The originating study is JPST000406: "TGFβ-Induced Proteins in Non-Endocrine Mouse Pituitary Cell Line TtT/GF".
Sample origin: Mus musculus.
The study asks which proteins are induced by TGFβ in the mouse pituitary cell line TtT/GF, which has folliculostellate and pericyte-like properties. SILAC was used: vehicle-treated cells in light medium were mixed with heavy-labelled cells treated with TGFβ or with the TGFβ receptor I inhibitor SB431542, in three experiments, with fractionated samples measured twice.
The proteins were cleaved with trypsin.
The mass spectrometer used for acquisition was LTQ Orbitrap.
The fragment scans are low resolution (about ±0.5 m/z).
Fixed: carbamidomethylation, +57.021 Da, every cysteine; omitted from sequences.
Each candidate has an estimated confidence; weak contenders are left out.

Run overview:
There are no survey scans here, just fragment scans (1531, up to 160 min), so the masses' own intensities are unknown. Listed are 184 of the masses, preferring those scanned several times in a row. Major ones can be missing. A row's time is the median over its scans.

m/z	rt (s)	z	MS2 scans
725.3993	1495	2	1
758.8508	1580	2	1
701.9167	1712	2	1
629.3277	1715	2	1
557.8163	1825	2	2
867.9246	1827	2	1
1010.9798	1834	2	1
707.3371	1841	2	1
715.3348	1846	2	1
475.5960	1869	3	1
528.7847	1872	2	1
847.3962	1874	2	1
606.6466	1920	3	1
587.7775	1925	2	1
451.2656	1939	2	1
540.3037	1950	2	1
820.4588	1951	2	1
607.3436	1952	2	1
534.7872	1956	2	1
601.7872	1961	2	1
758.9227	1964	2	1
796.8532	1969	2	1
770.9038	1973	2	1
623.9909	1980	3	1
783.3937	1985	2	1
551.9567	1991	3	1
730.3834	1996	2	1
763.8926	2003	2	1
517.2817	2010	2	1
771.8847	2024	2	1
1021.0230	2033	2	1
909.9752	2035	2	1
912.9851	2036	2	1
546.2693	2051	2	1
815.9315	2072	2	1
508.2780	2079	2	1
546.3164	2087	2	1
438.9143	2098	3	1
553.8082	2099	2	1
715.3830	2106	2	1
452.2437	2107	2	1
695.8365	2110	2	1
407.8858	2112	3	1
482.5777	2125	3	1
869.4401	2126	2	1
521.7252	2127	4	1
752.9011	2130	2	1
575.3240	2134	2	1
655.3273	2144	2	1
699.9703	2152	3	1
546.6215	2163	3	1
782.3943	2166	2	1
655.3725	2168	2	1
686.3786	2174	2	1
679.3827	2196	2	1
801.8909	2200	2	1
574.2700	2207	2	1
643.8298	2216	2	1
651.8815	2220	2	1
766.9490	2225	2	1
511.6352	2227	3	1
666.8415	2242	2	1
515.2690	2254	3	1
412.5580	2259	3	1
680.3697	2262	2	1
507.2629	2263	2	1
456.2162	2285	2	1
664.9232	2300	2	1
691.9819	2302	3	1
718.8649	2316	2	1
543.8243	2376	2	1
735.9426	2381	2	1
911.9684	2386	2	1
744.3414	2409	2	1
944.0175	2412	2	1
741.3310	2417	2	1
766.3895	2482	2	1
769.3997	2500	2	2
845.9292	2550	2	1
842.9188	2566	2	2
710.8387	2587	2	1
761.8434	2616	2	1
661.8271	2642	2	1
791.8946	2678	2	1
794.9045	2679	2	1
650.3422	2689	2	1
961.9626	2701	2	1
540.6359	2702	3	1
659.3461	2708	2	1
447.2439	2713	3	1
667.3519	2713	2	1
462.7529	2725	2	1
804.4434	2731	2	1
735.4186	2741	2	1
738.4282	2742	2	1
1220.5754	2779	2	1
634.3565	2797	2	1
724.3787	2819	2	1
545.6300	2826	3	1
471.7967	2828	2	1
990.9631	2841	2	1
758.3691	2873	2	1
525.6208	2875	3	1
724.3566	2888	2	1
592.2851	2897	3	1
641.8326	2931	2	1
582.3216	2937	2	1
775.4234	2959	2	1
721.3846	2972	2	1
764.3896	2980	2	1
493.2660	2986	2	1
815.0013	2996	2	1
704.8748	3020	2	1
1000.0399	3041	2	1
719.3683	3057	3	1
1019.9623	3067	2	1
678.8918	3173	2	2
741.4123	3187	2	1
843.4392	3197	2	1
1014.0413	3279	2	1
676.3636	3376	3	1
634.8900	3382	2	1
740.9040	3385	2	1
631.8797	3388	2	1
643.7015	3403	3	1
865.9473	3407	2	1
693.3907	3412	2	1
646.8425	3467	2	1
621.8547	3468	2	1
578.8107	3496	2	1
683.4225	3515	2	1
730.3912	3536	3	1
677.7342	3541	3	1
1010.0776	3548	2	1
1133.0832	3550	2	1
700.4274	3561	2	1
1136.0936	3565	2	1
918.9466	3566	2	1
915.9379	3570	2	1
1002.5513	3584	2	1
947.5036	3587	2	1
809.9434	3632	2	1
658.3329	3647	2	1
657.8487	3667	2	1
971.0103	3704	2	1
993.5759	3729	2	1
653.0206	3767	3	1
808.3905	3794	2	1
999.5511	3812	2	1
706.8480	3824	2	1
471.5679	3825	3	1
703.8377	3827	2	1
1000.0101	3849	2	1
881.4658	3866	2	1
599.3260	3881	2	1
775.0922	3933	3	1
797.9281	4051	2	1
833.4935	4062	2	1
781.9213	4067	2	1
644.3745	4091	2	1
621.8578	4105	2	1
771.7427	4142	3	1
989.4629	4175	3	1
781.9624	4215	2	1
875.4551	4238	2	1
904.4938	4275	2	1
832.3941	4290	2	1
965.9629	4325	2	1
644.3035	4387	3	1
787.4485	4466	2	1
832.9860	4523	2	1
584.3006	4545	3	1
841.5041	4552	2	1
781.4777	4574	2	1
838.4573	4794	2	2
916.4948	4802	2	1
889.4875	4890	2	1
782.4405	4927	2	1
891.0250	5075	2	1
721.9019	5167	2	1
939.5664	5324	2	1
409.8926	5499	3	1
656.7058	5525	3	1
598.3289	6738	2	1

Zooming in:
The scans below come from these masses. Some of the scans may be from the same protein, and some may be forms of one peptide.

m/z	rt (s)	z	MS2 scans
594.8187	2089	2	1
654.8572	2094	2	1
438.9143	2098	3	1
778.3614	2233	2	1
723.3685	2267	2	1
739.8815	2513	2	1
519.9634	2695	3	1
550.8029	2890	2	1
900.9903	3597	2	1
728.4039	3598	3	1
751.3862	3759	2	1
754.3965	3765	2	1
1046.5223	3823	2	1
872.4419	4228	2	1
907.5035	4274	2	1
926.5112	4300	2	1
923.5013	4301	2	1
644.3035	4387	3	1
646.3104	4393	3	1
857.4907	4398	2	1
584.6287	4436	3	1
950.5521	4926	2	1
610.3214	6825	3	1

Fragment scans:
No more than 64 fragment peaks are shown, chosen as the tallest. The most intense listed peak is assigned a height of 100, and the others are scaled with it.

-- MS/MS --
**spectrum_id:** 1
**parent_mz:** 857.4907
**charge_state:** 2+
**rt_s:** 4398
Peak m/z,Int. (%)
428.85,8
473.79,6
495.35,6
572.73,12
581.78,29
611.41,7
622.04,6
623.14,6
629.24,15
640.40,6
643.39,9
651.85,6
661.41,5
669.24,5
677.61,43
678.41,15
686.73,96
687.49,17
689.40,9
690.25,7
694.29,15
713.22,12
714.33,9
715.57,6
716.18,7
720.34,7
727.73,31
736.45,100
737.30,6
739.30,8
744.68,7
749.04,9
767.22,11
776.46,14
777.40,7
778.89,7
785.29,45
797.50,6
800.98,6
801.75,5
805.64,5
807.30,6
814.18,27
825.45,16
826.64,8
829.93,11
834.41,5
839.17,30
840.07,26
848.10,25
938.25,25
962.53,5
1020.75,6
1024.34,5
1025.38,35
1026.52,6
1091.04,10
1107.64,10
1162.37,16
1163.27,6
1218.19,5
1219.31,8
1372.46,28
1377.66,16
Best hit: IEVPLHSLMAQTQLK[Label:13C(6)] (confidence 99%)
From: Heat shock protein 105 kDa (Hsph1, Q61699)
Labelled peaks: y4 = 495.35, y10-H2O²⁺ = 572.73, y10²⁺ = 581.78, y5 = 623.14, y11-H2O²⁺ = 629.24, y12²⁺ = 686.73, b6 = 689.40, y6 = 694.29, y13²⁺ = 736.45, b7 = 776.46, b7 isotope = 777.40, y14²⁺ = 800.98, y7-H2O = 807.30, y7 = 825.45, y7 isotope = 826.64, precursor-H2O²⁺ = 848.10, y8 = 938.25, y9 = 1025.38, y9 isotope = 1026.52, y10 = 1162.37, y10 isotope = 1163.27, b11 = 1219.31, y12 = 1372.46

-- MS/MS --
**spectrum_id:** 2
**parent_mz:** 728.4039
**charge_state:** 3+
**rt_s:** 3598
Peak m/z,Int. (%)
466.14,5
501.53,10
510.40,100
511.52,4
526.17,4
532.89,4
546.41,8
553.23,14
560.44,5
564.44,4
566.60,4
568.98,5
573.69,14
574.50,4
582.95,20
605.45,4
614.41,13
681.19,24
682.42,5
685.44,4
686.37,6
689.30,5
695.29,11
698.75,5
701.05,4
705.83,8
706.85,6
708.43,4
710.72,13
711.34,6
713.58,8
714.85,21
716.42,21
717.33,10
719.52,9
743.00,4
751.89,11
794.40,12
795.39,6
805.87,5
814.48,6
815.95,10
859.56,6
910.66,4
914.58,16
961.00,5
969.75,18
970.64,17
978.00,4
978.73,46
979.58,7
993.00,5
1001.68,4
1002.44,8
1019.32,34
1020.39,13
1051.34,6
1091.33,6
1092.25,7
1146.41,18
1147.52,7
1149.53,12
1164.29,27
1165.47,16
Best hit: VQQAELHTGSLPQIQSTALR[Label:13C(6)] (confidence 99%)
From: Acetyl-CoA carboxylase 1 (Acaca, Q5SWU9)
Labelled peaks: y4 = 466.14, y9²⁺ = 510.40, b10²⁺ = 526.17, y5 = 553.23, b11-H2O²⁺ = 573.69, b11²⁺ = 582.95, y6 = 681.19, b13²⁺ or y19³⁺ = 695.29, b14²⁺ = 751.89, y7 = 794.40, y7 isotope = 795.39, y15²⁺ = 814.48, b15²⁺ = 815.95, y17²⁺ = 914.58, y18²⁺ = 978.73, y9-NH3 or b19²⁺ = 1002.44, y9 = 1019.32, y9 isotope = 1020.39, b10 = 1051.34, b11-H2O = 1146.41, b11-H2O isotope = 1147.52, b11 = 1164.29, b11 isotope = 1165.47

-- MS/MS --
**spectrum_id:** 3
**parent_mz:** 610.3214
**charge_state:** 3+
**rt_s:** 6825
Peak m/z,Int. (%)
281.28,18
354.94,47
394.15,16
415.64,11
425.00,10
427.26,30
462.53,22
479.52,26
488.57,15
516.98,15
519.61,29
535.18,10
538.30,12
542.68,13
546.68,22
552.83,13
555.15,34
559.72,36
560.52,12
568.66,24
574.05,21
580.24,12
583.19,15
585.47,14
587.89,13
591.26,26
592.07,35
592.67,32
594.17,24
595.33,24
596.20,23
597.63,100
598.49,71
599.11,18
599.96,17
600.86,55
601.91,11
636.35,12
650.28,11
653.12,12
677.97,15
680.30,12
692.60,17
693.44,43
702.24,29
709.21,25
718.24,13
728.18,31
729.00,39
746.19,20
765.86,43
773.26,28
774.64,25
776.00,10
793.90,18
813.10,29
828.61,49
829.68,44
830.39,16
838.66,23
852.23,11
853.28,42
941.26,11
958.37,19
Best hit: EIVHIQAGQCGNQIGAK[Label:13C(6)] (confidence 50%) / EIVHLQAGQCGNQIGAK[Label:13C(6)] (confidence 50%)
The I/L forms fit the peaks equally well.
From: Tubulin beta-2A chain (Tubb2a, Q7TMM9) (or a close relative)
Labelled peaks (top candidate): y3 = 281.28, y4 = 394.15, b8²⁺ = 425.00, y8²⁺ = 427.26, y11²⁺ = 555.15, b11²⁺ = 597.63, y6 = 636.35, y7 = 693.44, y15²⁺ = 793.90, y8 = 853.28

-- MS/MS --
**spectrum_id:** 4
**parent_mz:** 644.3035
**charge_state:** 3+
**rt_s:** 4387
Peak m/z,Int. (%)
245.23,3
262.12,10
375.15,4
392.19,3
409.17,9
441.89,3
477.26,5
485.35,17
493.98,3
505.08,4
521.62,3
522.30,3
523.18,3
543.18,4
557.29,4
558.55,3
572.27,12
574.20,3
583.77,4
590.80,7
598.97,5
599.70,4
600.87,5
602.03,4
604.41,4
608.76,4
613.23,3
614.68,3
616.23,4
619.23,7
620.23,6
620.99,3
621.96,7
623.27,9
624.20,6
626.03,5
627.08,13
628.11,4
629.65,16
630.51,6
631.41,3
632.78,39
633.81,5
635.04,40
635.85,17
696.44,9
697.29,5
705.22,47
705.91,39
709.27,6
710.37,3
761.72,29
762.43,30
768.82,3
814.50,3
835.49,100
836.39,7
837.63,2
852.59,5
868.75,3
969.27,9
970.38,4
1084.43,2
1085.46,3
Best hit: FNFLNPNDPYHAYYR (confidence 99%)
From: Splicing factor 3A subunit 1 (Sf3a1, Q8K4Z5)
Labelled peaks: b2 = 262.12, b3 = 409.17, y7²⁺ = 485.35, b4 = 522.30, y4 = 572.27, y9²⁺ = 599.70, b5-NH3 = 619.23, y11-H2O²⁺ = 696.44, y11²⁺ = 705.22, y5 = 709.27, y5 isotope = 710.37, y12²⁺ = 761.72, y13²⁺ = 835.49, y7 = 969.27, y7 isotope = 970.38, y8 = 1084.43

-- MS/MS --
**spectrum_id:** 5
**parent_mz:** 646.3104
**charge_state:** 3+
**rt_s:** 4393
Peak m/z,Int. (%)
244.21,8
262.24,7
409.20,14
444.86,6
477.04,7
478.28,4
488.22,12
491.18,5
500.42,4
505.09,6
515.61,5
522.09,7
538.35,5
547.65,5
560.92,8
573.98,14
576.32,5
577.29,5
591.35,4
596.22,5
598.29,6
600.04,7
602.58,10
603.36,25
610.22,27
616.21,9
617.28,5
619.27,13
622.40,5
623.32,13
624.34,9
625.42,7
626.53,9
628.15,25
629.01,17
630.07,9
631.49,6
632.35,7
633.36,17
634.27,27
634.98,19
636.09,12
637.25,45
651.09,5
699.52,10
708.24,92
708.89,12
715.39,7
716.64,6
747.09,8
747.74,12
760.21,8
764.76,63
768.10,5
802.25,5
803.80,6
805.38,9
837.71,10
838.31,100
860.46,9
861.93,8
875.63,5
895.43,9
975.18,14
Relative to scan 4, the neutral mass is about 6.02 Da heavier. Shared peaks include that scan's b3 and b4. Shifted by that mass, divided by the ion's charge: that scan's y7 to 975.18, y7²⁺ to 488.22, y11²⁺ to 708.24, y12²⁺ to 764.76, y13²⁺ to 838.31.
Best hit: FNFLNPNDPYHAYYR[Label:13C(6)] (confidence 99%)
From: Splicing factor 3A subunit 1 (Sf3a1, Q8K4Z5)
Labelled peaks: b3 = 409.20, y7²⁺ = 488.22, b4-NH3 = 505.09, b4 = 522.09, y9²⁺ or b10-H2O²⁺ = 602.58, y10²⁺ = 651.09, y11²⁺ = 708.24, y12²⁺ = 764.76, y13²⁺ = 838.31, y14²⁺ = 895.43, y7 = 975.18

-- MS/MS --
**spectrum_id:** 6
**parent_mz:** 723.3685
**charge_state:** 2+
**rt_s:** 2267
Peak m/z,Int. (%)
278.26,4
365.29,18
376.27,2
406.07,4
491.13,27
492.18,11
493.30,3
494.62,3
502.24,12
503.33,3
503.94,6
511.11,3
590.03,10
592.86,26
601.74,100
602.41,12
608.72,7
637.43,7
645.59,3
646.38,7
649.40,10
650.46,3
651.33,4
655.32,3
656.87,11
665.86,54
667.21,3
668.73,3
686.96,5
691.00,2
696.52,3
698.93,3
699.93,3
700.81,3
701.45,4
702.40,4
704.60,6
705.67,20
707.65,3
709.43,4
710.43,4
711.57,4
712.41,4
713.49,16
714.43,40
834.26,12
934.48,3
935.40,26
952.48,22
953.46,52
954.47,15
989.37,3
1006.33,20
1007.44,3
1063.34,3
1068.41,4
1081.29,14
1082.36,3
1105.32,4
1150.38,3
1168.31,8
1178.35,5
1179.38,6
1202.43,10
Best hit: DGAPVATNAFHSPR[Label:13C(6)] (confidence 99%)
From: GPI-anchor transamidase component PIGS (Pigs, Q6PD26)
Labelled peaks: y3 = 365.29, y4 = 502.24, y4 isotope = 503.33, b6 = 511.11, y11-H2O²⁺ = 592.86, y11²⁺ = 601.74, y5 = 649.40, y5 isotope = 650.46, y13-H2O²⁺ = 656.87, y13²⁺ = 665.86, precursor-H2O²⁺ = 714.43, y7 = 834.26, y8 = 935.40, y9-NH3 = 989.37, y9 = 1006.33, y9 isotope = 1007.44, b11-H2O = 1063.34, b11 = 1081.29, b11 isotope = 1082.36, y10 = 1105.32, b12-H2O = 1150.38, b12 = 1168.31, y11 = 1202.43

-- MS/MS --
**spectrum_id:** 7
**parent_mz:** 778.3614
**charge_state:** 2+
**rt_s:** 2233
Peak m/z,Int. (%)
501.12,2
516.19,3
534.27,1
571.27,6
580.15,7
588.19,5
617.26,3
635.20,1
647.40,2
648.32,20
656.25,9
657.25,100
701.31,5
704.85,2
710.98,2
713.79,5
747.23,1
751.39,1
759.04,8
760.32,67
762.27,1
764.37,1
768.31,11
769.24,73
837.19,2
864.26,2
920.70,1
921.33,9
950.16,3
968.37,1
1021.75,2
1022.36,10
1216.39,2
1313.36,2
Best hit: ELPGHTGYLSCCR[Label:13C(6)] (confidence 99%)
From: Guanine nucleotide-binding protein G(I)/G(S)/G(T) subunit beta-2 (Gnb2, P62880) (or a close relative)
Labelled peaks: y3 = 501.12, b5-H2O = 516.19, y9²⁺ = 580.15, y4 = 588.19, b6-H2O = 617.26, b6 = 635.20, y11-H2O²⁺ = 648.32, y11²⁺ = 657.25, y5 = 701.31, y12²⁺ = 713.79, precursor-H2O²⁺ = 769.24, y6 = 864.26, y7 = 921.33, b9 = 968.37, y8 = 1022.36, y11 = 1313.36

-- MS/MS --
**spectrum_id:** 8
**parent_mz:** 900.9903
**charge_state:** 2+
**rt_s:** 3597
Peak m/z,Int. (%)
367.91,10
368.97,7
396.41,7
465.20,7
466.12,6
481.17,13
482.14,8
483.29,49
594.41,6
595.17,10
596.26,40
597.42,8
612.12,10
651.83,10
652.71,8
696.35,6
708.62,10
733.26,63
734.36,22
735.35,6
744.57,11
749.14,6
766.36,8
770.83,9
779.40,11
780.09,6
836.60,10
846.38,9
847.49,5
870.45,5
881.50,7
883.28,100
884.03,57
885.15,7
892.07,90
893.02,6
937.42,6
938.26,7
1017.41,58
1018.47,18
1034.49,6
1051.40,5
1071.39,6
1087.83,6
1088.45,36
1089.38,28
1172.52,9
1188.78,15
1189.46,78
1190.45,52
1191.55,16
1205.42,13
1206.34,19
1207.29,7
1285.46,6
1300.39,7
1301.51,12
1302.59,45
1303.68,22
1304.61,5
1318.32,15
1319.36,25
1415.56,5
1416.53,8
Best hit: ENAALLTANGLHLSQSR[Label:13C(6)] (confidence 99%)
From: Synaptopodin (Synpo, Q8CC35)
Labelled peaks: b4-H2O = 367.91, y4-H2O = 465.20, b5-H2O = 481.17, y4 = 483.29, b6-NH3 = 595.17, y5 = 596.26, y5 isotope = 597.42, b6 = 612.12, y12²⁺ = 651.83, b7-NH3 = 696.35, y13²⁺ = 708.62, y6 = 733.26, y6 isotope = 734.36, b8-H2O = 766.36, y15²⁺ = 779.40, y16²⁺ = 836.60, y7 = 846.38, y7 isotope = 847.49, precursor-H2O²⁺ = 892.07, b10-H2O = 937.42, b10-NH3 = 938.26, y9 = 1017.41, y9 isotope = 1018.47, b11-NH3 = 1051.40, y10-NH3 = 1071.39, y10 = 1088.45, y10 isotope = 1089.38, y11-NH3 = 1172.52, y11 = 1189.46, y11 isotope = 1190.45, b12 = 1205.42, b13-NH3 = 1301.51, y12 = 1302.59, y12 isotope = 1303.68, y13 = 1415.56

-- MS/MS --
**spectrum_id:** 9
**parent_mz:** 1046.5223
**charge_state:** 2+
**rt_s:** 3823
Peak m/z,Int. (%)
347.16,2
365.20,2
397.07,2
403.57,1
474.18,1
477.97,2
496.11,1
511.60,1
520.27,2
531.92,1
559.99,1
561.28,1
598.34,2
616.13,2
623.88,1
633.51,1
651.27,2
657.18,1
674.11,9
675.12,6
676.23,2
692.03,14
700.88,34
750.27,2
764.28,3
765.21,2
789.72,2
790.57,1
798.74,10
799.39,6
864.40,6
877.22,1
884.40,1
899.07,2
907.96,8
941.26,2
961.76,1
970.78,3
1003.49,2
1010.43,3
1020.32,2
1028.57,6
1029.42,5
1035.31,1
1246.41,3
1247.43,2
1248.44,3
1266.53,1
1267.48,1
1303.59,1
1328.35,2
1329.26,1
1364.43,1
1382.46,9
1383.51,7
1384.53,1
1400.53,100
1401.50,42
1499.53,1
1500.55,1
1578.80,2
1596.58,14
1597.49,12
Best hit: YNSMPVPGPNGTILMETHK[Label:13C(6)] (confidence 99%)
From: High affinity copper uptake protein 1 (Slc31a1, Q8K211)
Labelled peaks: b3 = 365.20, b6-H2O = 674.11, b6 = 692.03, y13²⁺ = 700.88, y6 = 764.28, y6 isotope = 765.21, y15-H2O²⁺ = 789.72, y15²⁺ = 798.74, y16²⁺ = 864.40, y17²⁺ = 907.96, y11 = 1246.41, y11 isotope = 1247.43, y13-H2O = 1382.46, y13 = 1400.53, y13 isotope = 1401.50, y15 = 1596.58, y15 isotope = 1597.49

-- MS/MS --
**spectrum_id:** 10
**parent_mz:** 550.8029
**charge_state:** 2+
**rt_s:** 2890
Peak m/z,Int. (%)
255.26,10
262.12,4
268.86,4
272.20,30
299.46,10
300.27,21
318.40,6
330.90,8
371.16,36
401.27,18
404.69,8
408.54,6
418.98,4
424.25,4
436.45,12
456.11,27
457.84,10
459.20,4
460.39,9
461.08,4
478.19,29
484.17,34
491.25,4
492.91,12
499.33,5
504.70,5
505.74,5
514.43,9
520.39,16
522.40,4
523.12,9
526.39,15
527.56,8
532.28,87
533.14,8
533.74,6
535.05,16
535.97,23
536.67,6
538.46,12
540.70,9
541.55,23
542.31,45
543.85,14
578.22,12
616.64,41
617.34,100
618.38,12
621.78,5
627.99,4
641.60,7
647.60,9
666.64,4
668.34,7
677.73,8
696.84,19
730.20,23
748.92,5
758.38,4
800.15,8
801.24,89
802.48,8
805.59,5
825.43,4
Best hit: WLAIPDHSR[Label:13C(6)] (confidence 99%)
From: Enoyl-CoA delta isomerase 1, mitochondrial (Eci1, P42125)
Labelled peaks: a2 = 272.20, b2 = 300.27, b3 = 371.16, y7²⁺ = 401.27, y8²⁺ = 457.84, b4 = 484.17, y4 = 520.39, y5 = 617.34, y5 isotope = 618.38, y6 = 730.20, y7 = 801.24

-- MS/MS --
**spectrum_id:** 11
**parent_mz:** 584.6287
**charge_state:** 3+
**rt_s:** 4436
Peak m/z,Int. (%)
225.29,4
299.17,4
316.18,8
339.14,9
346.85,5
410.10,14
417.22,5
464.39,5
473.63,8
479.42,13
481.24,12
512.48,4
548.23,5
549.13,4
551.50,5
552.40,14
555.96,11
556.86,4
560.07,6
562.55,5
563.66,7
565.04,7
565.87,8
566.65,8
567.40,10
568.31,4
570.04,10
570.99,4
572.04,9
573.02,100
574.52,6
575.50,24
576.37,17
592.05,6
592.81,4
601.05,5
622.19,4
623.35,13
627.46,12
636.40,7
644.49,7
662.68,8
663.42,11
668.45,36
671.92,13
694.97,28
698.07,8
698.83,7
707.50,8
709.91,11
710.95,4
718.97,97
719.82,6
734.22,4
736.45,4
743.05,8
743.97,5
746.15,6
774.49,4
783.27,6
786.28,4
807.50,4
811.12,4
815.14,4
Best hit: WETPYMHALAAAAASR[Label:13C(6)] (confidence 99%)
From: Guanidinoacetate N-methyltransferase (Gamt, O35969)
Labelled peaks: b2 = 316.18, y3 = 339.14, y4 = 410.10, b3 = 417.22, b7²⁺ or y14-H2O³⁺ = 473.63, y5 = 481.24, y6 = 552.40, y7 = 623.35, b11-H2O²⁺ = 627.46, y13²⁺ = 668.45, b12²⁺ = 671.92, y14-H2O²⁺ = 709.91, y14²⁺ = 718.97, y8 = 736.45, b14²⁺ = 743.05, y9 = 807.50

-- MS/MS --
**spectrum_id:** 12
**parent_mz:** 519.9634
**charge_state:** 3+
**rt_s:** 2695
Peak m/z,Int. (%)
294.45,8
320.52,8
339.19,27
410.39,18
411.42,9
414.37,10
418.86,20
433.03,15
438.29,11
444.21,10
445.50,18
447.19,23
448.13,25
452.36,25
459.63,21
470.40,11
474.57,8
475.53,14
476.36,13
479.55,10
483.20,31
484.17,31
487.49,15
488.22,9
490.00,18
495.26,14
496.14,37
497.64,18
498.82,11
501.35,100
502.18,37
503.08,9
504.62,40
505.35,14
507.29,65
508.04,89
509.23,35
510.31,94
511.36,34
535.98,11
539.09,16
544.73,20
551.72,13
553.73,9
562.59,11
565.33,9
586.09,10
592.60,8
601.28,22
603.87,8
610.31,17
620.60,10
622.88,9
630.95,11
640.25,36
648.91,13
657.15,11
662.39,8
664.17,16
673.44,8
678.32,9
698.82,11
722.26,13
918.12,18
Best hit: LVVHEGSPVTSISAR[Label:13C(6)] (confidence 99%)
From: WD repeat-containing protein 13 (Wdr13, Q91V09)
Labelled peaks: y3 = 339.19, y8²⁺ = 418.86, y4 = 452.36, b9²⁺ = 459.63, b10-H2O²⁺ = 501.35, b10²⁺ = 510.31, y5 = 539.09, b11²⁺ = 553.73, b12²⁺ = 610.31, y6 = 640.25, y13²⁺ = 673.44, b7 = 722.26

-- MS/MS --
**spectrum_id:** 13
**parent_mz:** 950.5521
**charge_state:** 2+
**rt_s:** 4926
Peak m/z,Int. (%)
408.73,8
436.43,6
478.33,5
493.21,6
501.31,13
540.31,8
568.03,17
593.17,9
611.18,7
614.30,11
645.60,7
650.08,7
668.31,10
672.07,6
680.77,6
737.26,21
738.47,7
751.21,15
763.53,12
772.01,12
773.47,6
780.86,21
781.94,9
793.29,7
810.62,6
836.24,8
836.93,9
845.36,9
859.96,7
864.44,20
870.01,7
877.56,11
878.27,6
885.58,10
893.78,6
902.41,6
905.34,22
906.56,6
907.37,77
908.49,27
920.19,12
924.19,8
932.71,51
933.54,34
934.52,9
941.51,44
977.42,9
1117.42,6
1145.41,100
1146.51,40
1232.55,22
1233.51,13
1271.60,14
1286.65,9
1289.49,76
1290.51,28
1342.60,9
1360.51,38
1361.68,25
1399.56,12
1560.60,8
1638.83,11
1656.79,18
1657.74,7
Best hit: LPESLAGSPALLHLGSLPK (confidence 99%)
From: Laminin subunit alpha-5 (Lama5, Q61001)
Labelled peaks: y5 = 501.31, b5 = 540.31, b6-H2O = 593.17, b6 = 611.18, y6 = 614.30, b7-H2O = 650.08, b7 = 668.31, y14²⁺ = 680.77, b8-H2O or y15²⁺ = 737.26, y7 = 751.21, y16²⁺ = 780.86, y17²⁺ = 845.36, y8 = 864.44, b18²⁺ = 877.56, y18²⁺ = 893.78, b10-H2O = 905.34, precursor-H2O²⁺ = 941.51, y9 = 977.42, y11 = 1145.41, y11 isotope = 1146.51, y12 = 1232.55, y12 isotope = 1233.51, y13-H2O = 1271.60, b13 = 1286.65, y13 = 1289.49, y13 isotope = 1290.51, y14-H2O = 1342.60, y14 = 1360.51, y14 isotope = 1361.68, b14 = 1399.56, y16 = 1560.60, b17-H2O = 1638.83, b17 = 1656.79, b17 isotope = 1657.74

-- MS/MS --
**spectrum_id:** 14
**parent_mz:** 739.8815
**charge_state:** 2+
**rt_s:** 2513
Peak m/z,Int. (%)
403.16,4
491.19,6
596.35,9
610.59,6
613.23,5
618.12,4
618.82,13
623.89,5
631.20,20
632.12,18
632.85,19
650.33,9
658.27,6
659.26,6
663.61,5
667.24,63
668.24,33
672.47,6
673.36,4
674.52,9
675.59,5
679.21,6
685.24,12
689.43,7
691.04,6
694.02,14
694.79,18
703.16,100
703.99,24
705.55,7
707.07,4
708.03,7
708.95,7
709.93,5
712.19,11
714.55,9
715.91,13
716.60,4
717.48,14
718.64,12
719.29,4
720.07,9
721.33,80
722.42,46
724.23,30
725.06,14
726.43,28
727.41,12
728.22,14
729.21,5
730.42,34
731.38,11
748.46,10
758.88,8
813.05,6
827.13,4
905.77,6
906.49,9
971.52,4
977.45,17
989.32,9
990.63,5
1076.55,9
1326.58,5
Best hit: LECVAFNHQNLK[Label:13C(6)] (confidence 75%)
From: Fibronectin type-III domain-containing protein 3A (Fndc3a, Q8BX90), if the peptide is right
Labelled peaks: b3 = 403.16, y4-NH3 = 491.19, y10²⁺ = 618.82, y11-H2O²⁺ = 674.52, precursor-H2O²⁺ = 730.42, y7 = 906.49, b8 = 971.52, y8 = 977.45, y9 = 1076.55, b11 = 1326.58

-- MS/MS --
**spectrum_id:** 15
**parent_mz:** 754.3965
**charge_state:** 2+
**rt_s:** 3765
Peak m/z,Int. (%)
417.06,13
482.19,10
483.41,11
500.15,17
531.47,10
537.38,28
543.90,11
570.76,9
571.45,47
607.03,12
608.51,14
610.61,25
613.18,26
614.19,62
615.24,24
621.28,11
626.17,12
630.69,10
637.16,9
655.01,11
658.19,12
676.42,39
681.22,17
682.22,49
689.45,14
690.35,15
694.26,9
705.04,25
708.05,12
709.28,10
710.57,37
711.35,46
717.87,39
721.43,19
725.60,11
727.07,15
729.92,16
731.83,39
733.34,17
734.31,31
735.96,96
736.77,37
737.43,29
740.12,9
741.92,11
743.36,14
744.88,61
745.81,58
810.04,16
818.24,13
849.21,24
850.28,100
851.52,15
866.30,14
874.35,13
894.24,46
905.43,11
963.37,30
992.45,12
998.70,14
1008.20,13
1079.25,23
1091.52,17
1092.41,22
Best hit: VGMEQLVHNATFR[Label:13C(6)] (confidence 99%)
From: FH1/FH2 domain-containing protein 1 (Fhod1, Q6P9Q4)
Labelled peaks: b4 = 417.06, y8²⁺ or y4-H2O = 482.19, y4 = 500.15, y5 = 614.19, y5 isotope = 615.24, b6 = 658.19, y11²⁺ = 676.42, y7 = 850.28, b8 = 894.24, y8 = 963.37, y9 = 1091.52

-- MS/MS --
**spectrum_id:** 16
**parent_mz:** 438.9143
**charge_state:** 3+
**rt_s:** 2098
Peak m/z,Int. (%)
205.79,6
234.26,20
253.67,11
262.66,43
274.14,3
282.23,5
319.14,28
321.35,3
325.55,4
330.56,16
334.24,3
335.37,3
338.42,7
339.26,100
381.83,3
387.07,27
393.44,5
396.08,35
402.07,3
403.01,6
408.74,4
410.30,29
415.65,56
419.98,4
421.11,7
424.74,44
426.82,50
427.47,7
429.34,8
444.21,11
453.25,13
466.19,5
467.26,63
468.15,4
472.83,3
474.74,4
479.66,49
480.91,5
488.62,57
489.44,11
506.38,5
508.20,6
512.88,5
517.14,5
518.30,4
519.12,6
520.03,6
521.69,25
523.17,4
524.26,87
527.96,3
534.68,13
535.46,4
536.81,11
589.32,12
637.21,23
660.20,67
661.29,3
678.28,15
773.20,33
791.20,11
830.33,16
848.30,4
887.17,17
Best hit: ELQHVALGGAGTR[Label:13C(6)] (confidence 99%)
From: Secretory carrier-associated membrane protein 3 (Scamp3, O35609)
Labelled peaks: y5²⁺ = 234.26, y6-H2O²⁺ = 253.67, y6²⁺ = 262.66, y2 = 282.23, y7²⁺ = 319.14, y3 = 339.26, b7²⁺ or y12³⁺ = 396.08, y4 = 410.30, b8²⁺ = 424.74, b9-H2O²⁺ = 444.21, b9²⁺ = 453.25, y5 = 467.26, y5 isotope = 468.15, y10²⁺ = 472.83, b10²⁺ = 488.62, b4 = 508.20, y6 = 524.26, y11²⁺ = 536.81, b5-H2O = 589.32, y7 = 637.21, b6 = 678.28, b7 = 791.20, b8 = 848.30

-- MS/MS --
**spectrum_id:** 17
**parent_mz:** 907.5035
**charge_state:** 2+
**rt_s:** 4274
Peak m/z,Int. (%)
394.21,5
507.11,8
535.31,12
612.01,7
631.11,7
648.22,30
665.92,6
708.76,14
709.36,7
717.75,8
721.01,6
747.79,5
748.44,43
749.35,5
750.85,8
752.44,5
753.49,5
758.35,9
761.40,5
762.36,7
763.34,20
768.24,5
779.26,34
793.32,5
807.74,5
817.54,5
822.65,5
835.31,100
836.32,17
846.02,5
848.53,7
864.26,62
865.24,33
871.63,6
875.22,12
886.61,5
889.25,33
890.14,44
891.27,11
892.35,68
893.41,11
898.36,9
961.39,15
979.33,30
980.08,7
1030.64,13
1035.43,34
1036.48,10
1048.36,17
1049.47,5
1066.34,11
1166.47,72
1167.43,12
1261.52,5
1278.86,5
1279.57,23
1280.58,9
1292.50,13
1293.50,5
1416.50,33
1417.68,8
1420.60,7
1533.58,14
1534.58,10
Best hit: ANIVHLMLSSPEQIQK[Label:13C(6)] (confidence 99%)
From: Exportin-2 (Cse1l, Q9ERK4)
Labelled peaks: y3 = 394.21, a5 = 507.11, b5 = 535.31, b6-NH3 = 631.11, b6 = 648.22, y12²⁺ = 708.76, y6 = 748.44, y6 isotope = 749.35, y13²⁺ or b14-H2O²⁺ = 758.35, b7-H2O = 761.40, b7-NH3 = 762.36, b7 = 779.26, y7 = 835.31, y7 isotope = 836.32, b8 = 892.35, b8 isotope = 893.41, precursor-H2O²⁺ = 898.36, b9-H2O = 961.39, b9 = 979.33, y9 = 1035.43, y9 isotope = 1036.48, b10-H2O = 1048.36, b10 = 1066.34, y10 = 1166.47, y10 isotope = 1167.43, y11-H2O = 1261.52, y11 = 1279.57, y11 isotope = 1280.58, b12 = 1292.50, b12 isotope = 1293.50, y12 = 1416.50, y12 isotope = 1417.68, b13 = 1420.60, b14 = 1533.58, b14 isotope = 1534.58

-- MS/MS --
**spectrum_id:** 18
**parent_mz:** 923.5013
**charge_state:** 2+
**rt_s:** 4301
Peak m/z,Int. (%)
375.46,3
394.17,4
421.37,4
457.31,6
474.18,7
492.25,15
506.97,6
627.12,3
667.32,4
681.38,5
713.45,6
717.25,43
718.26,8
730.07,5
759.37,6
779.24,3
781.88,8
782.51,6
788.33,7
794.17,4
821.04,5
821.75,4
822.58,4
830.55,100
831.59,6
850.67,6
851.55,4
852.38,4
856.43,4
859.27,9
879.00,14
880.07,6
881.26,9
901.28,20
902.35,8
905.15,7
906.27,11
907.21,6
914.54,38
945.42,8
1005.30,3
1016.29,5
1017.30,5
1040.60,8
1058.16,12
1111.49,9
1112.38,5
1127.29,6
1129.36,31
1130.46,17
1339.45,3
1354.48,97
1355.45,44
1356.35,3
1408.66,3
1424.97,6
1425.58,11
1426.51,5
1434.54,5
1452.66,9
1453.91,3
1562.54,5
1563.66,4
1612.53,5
Best hit: VSPHAPLQDLAPIICSK (confidence 99%)
From: Cordon-bleu protein-like 1 (Cobll1, Q3UMF0)
Labelled peaks: y3 = 394.17, b5-H2O = 474.18, b5 = 492.25, y4 = 506.97, y13²⁺ = 713.45, y6 = 717.25, y6 isotope = 718.26, y14²⁺ = 781.88, y7 = 788.33, y15²⁺ = 830.55, y8 = 901.28, y8 isotope = 902.35, precursor-H2O²⁺ = 914.54, b9 = 945.42, y9 = 1016.29, b10-H2O = 1040.60, b10 = 1058.16, b11-H2O = 1111.49, b11 = 1129.36, b11 isotope = 1130.46, b13 = 1339.45, y12 = 1354.48, y12 isotope = 1355.45, y13-NH3 = 1408.66, y13 = 1425.58, y13 isotope = 1426.51, b14-H2O = 1434.54, b14 = 1452.66, b15 = 1612.53

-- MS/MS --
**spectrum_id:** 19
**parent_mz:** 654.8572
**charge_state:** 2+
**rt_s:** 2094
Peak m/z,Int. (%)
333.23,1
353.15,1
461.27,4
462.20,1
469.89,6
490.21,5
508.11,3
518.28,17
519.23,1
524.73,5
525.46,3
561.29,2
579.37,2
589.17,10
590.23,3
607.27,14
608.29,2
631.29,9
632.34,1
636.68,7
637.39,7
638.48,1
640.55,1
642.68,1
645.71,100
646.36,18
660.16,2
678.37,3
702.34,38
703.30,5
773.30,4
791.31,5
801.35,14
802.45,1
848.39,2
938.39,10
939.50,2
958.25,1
Compared with scan 16, this peptide measures about 6.02 Da lighter. Shared peaks include that scan's b4, b6 and b7. Moved by the same mass, divided by the ion's charge: scan 16's y5 to 461.27, y6 to 518.28, y7 to 631.29, y10²⁺ to 469.89.
Best hit: ELQHVALGGAGTR (confidence 99%)
From: Secretory carrier-associated membrane protein 3 (Scamp3, O35609)
Labelled peaks: y5 = 461.27, y5 isotope = 462.20, y10²⁺ = 469.89, b4-H2O = 490.21, b4 = 508.11, y6 = 518.28, y6 isotope = 519.23, y11-H2O²⁺ = 524.73, b5-H2O = 589.17, b5 = 607.27, b5 isotope = 608.29, y7 = 631.29, y7 isotope = 632.34, precursor-H2O²⁺ = 645.71, b6-H2O = 660.16, b6 = 678.37, y8 = 702.34, y8 isotope = 703.30, b7-H2O = 773.30, b7 = 791.31, y9 = 801.35, y9 isotope = 802.45, y10 = 938.39, y10 isotope = 939.50

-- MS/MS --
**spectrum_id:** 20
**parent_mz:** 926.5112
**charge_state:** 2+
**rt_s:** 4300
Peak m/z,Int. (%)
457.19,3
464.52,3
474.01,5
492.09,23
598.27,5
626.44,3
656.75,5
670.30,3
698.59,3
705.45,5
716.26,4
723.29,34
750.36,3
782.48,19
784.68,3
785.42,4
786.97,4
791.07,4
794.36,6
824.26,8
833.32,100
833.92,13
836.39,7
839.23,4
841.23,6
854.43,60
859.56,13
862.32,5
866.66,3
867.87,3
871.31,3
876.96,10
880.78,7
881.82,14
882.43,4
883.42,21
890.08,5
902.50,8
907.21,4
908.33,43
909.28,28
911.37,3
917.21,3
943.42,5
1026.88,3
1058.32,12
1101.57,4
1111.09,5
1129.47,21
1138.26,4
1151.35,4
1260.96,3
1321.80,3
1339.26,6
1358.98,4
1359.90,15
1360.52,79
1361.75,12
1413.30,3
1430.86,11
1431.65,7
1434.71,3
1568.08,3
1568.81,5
Against scan 18, the neutral mass is about 6.02 Da heavier. Shared peaks include that scan's b5, b10 and b11. Moved by the same mass, divided by the ion's charge: scan 18's y6 to 723.29, y7 to 794.36, y12 to 1360.52, y13²⁺ to 716.26, y15²⁺ to 833.32.
Best hit: VSPHAPLQDLAPIICSK[Label:13C(6)] (confidence 98%)
From: Cordon-bleu protein-like 1 (Cobll1, Q3UMF0)
Labelled peaks: b5-H2O = 474.01, b5 = 492.09, y13²⁺ = 716.26, y6 = 723.29, y7 = 794.36, y15²⁺ = 833.32, y16²⁺ = 876.96, b10 = 1058.32, b11 = 1129.47, y12 = 1360.52, b14-H2O = 1434.71, y14 = 1568.81

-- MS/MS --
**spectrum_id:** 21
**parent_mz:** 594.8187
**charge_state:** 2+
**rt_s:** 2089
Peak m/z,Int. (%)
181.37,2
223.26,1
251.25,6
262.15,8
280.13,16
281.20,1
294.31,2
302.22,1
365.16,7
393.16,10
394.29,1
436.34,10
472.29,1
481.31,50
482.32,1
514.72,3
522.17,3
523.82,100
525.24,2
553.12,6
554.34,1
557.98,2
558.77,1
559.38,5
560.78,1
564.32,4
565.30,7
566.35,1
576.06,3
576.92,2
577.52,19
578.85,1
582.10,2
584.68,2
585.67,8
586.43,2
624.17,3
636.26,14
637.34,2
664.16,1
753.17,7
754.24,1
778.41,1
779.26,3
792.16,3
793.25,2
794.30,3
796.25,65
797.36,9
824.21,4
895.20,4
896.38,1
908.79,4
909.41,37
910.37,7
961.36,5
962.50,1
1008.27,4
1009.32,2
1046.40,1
Best hit: AAHLCAEAALR[Label:13C(6)] (confidence 99%)
From: Proliferation-associated protein 2G4 (Pa2g4, P50580)
Labelled peaks: b3-H2O = 262.15, b3 = 280.13, b4 = 393.16, b4 isotope = 394.29, y4 = 436.34, y9²⁺ = 523.82, b5 = 553.12, y10²⁺ = 559.38, y5 = 565.30, y5 isotope = 566.35, precursor-H2O²⁺ = 585.67, b6 = 624.17, y6 = 636.26, y6 isotope = 637.34, b7 = 753.17, b7 isotope = 754.24, y7-NH3 = 779.26, y7 = 796.25, y7 isotope = 797.36, b8 = 824.21, b9 = 895.20, b9 isotope = 896.38, y8 = 909.41, y8 isotope = 910.37, b10 = 1008.27, b10 isotope = 1009.32

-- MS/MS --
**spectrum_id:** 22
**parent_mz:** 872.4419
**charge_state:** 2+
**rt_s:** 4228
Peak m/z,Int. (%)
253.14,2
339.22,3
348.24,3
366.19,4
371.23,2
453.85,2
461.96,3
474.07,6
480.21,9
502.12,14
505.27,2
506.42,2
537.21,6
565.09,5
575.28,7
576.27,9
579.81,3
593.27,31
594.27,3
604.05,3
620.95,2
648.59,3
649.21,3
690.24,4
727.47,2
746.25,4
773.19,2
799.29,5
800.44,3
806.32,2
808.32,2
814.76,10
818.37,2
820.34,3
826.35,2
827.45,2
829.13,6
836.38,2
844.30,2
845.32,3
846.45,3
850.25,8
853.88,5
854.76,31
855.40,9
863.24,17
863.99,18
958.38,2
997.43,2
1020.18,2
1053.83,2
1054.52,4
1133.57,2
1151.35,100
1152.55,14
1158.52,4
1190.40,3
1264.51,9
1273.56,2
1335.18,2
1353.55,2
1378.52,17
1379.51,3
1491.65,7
Best hit: DHINLPGFCGQNPLR[Label:13C(6)] (confidence 99%)
From: Purine nucleoside phosphorylase (Pnp, P23492)
Labelled peaks: b3-H2O = 348.24, b3 = 366.19, b4 = 480.21, y4 = 505.27, a5 = 565.09, b5-H2O = 575.28, b5-NH3 or y10²⁺ = 576.27, b5 = 593.27, b5 isotope = 594.27, y13²⁺ = 746.25, y14²⁺ = 814.76, y7 = 850.25, precursor-H2O²⁺ = 863.24, y10 = 1151.35, y10 isotope = 1152.55, y11 = 1264.51, b12 = 1353.55, y12 = 1378.52, y12 isotope = 1379.51, y13 = 1491.65

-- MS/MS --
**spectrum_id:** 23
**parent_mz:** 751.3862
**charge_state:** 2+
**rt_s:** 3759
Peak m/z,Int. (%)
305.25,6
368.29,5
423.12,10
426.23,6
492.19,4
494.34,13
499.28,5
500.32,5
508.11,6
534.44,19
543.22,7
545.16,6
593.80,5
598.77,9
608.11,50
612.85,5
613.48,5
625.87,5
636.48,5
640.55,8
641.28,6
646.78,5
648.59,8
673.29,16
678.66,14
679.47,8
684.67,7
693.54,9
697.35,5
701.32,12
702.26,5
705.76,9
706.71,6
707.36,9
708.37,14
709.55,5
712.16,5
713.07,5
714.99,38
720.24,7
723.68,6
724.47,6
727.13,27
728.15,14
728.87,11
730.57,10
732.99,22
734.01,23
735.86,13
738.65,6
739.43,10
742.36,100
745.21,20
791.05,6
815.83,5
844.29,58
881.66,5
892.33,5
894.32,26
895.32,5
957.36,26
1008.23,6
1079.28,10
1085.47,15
Compared with scan 15, this peptide measures about 6.02 Da lighter. Shared peaks include that scan's b8. Moved by the same mass, divided by the ion's charge: that scan's y5 to 608.11, y7 to 844.29, y8 to 957.36, y9 to 1085.47, y11²⁺ to 673.29.
Best hit: VGMEQLVHNATFR (confidence 99%)
From: FH1/FH2 domain-containing protein 1 (Fhod1, Q6P9Q4)
Labelled peaks: y3 = 423.12, y9²⁺ = 543.22, b5 = 545.16, y10-H2O²⁺ = 598.77, y5 = 608.11, y11²⁺ = 673.29, y6-H2O = 727.13, y6-H2O isotope = 728.15, precursor-H2O²⁺ = 742.36, y6 = 745.21, y7 = 844.29, b8 = 894.32, b8 isotope = 895.32, y8 = 957.36, b9 = 1008.23, b10 = 1079.28, y9 = 1085.47

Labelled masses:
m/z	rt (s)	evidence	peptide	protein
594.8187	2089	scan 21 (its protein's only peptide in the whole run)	AAHLCAEAALR[Label:13C(6)]	Pa2g4 (rests on one peptide)
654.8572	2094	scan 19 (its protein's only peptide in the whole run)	ELQHVALGGAGTR	Scamp3 (rests on one peptide)
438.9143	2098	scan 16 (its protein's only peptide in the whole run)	ELQHVALGGAGTR[Label:13C(6)]	Scamp3 (rests on one peptide)
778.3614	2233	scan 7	ELPGHTGYLSCCR[Label:13C(6)]	Gnb2 (or a close relative)
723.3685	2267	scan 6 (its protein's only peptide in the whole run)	DGAPVATNAFHSPR[Label:13C(6)]	Pigs (rests on one peptide)
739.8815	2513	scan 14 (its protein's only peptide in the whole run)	LECVAFNHQNLK[Label:13C(6)] (uncertain)	Fndc3a, if the peptide is right (rests on one peptide)
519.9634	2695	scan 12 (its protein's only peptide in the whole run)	LVVHEGSPVTSISAR[Label:13C(6)]	Wdr13 (rests on one peptide)
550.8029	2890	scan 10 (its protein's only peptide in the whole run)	WLAIPDHSR[Label:13C(6)]	Eci1 (rests on one peptide)
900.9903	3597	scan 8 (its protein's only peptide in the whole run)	ENAALLTANGLHLSQSR[Label:13C(6)]	Synpo (rests on one peptide)
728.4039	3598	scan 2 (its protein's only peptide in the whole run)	VQQAELHTGSLPQIQSTALR[Label:13C(6)]	Acaca (rests on one peptide)
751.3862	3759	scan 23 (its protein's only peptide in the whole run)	VGMEQLVHNATFR	Fhod1 (rests on one peptide)
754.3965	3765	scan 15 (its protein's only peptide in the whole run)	VGMEQLVHNATFR[Label:13C(6)]	Fhod1 (rests on one peptide)
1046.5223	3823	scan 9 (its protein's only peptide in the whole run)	YNSMPVPGPNGTILMETHK[Label:13C(6)]	Slc31a1 (rests on one peptide)
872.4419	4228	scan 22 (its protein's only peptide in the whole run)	DHINLPGFCGQNPLR[Label:13C(6)]	Pnp (rests on one peptide)
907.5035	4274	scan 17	ANIVHLMLSSPEQIQK[Label:13C(6)]	Cse1l
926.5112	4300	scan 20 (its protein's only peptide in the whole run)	VSPHAPLQDLAPIICSK[Label:13C(6)]	Cobll1 (rests on one peptide)
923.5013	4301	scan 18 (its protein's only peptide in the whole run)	VSPHAPLQDLAPIICSK	Cobll1 (rests on one peptide)
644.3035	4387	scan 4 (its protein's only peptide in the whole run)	FNFLNPNDPYHAYYR	Sf3a1 (rests on one peptide)
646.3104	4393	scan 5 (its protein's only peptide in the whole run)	FNFLNPNDPYHAYYR[Label:13C(6)]	Sf3a1 (rests on one peptide)
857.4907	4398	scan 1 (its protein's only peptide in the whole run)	IEVPLHSLMAQTQLK[Label:13C(6)]	Hsph1 (rests on one peptide)
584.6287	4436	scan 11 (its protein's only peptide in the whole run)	WETPYMHALAAAAASR[Label:13C(6)]	Gamt (rests on one peptide)
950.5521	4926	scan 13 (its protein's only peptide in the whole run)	LPESLAGSPALLHLGSLPK	Lama5 (rests on one peptide)
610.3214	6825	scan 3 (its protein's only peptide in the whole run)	EIVHIQAGQCGNQIGAK[Label:13C(6)] (I or L uncertain)	Tubb2a (or a close relative) (rests on one peptide)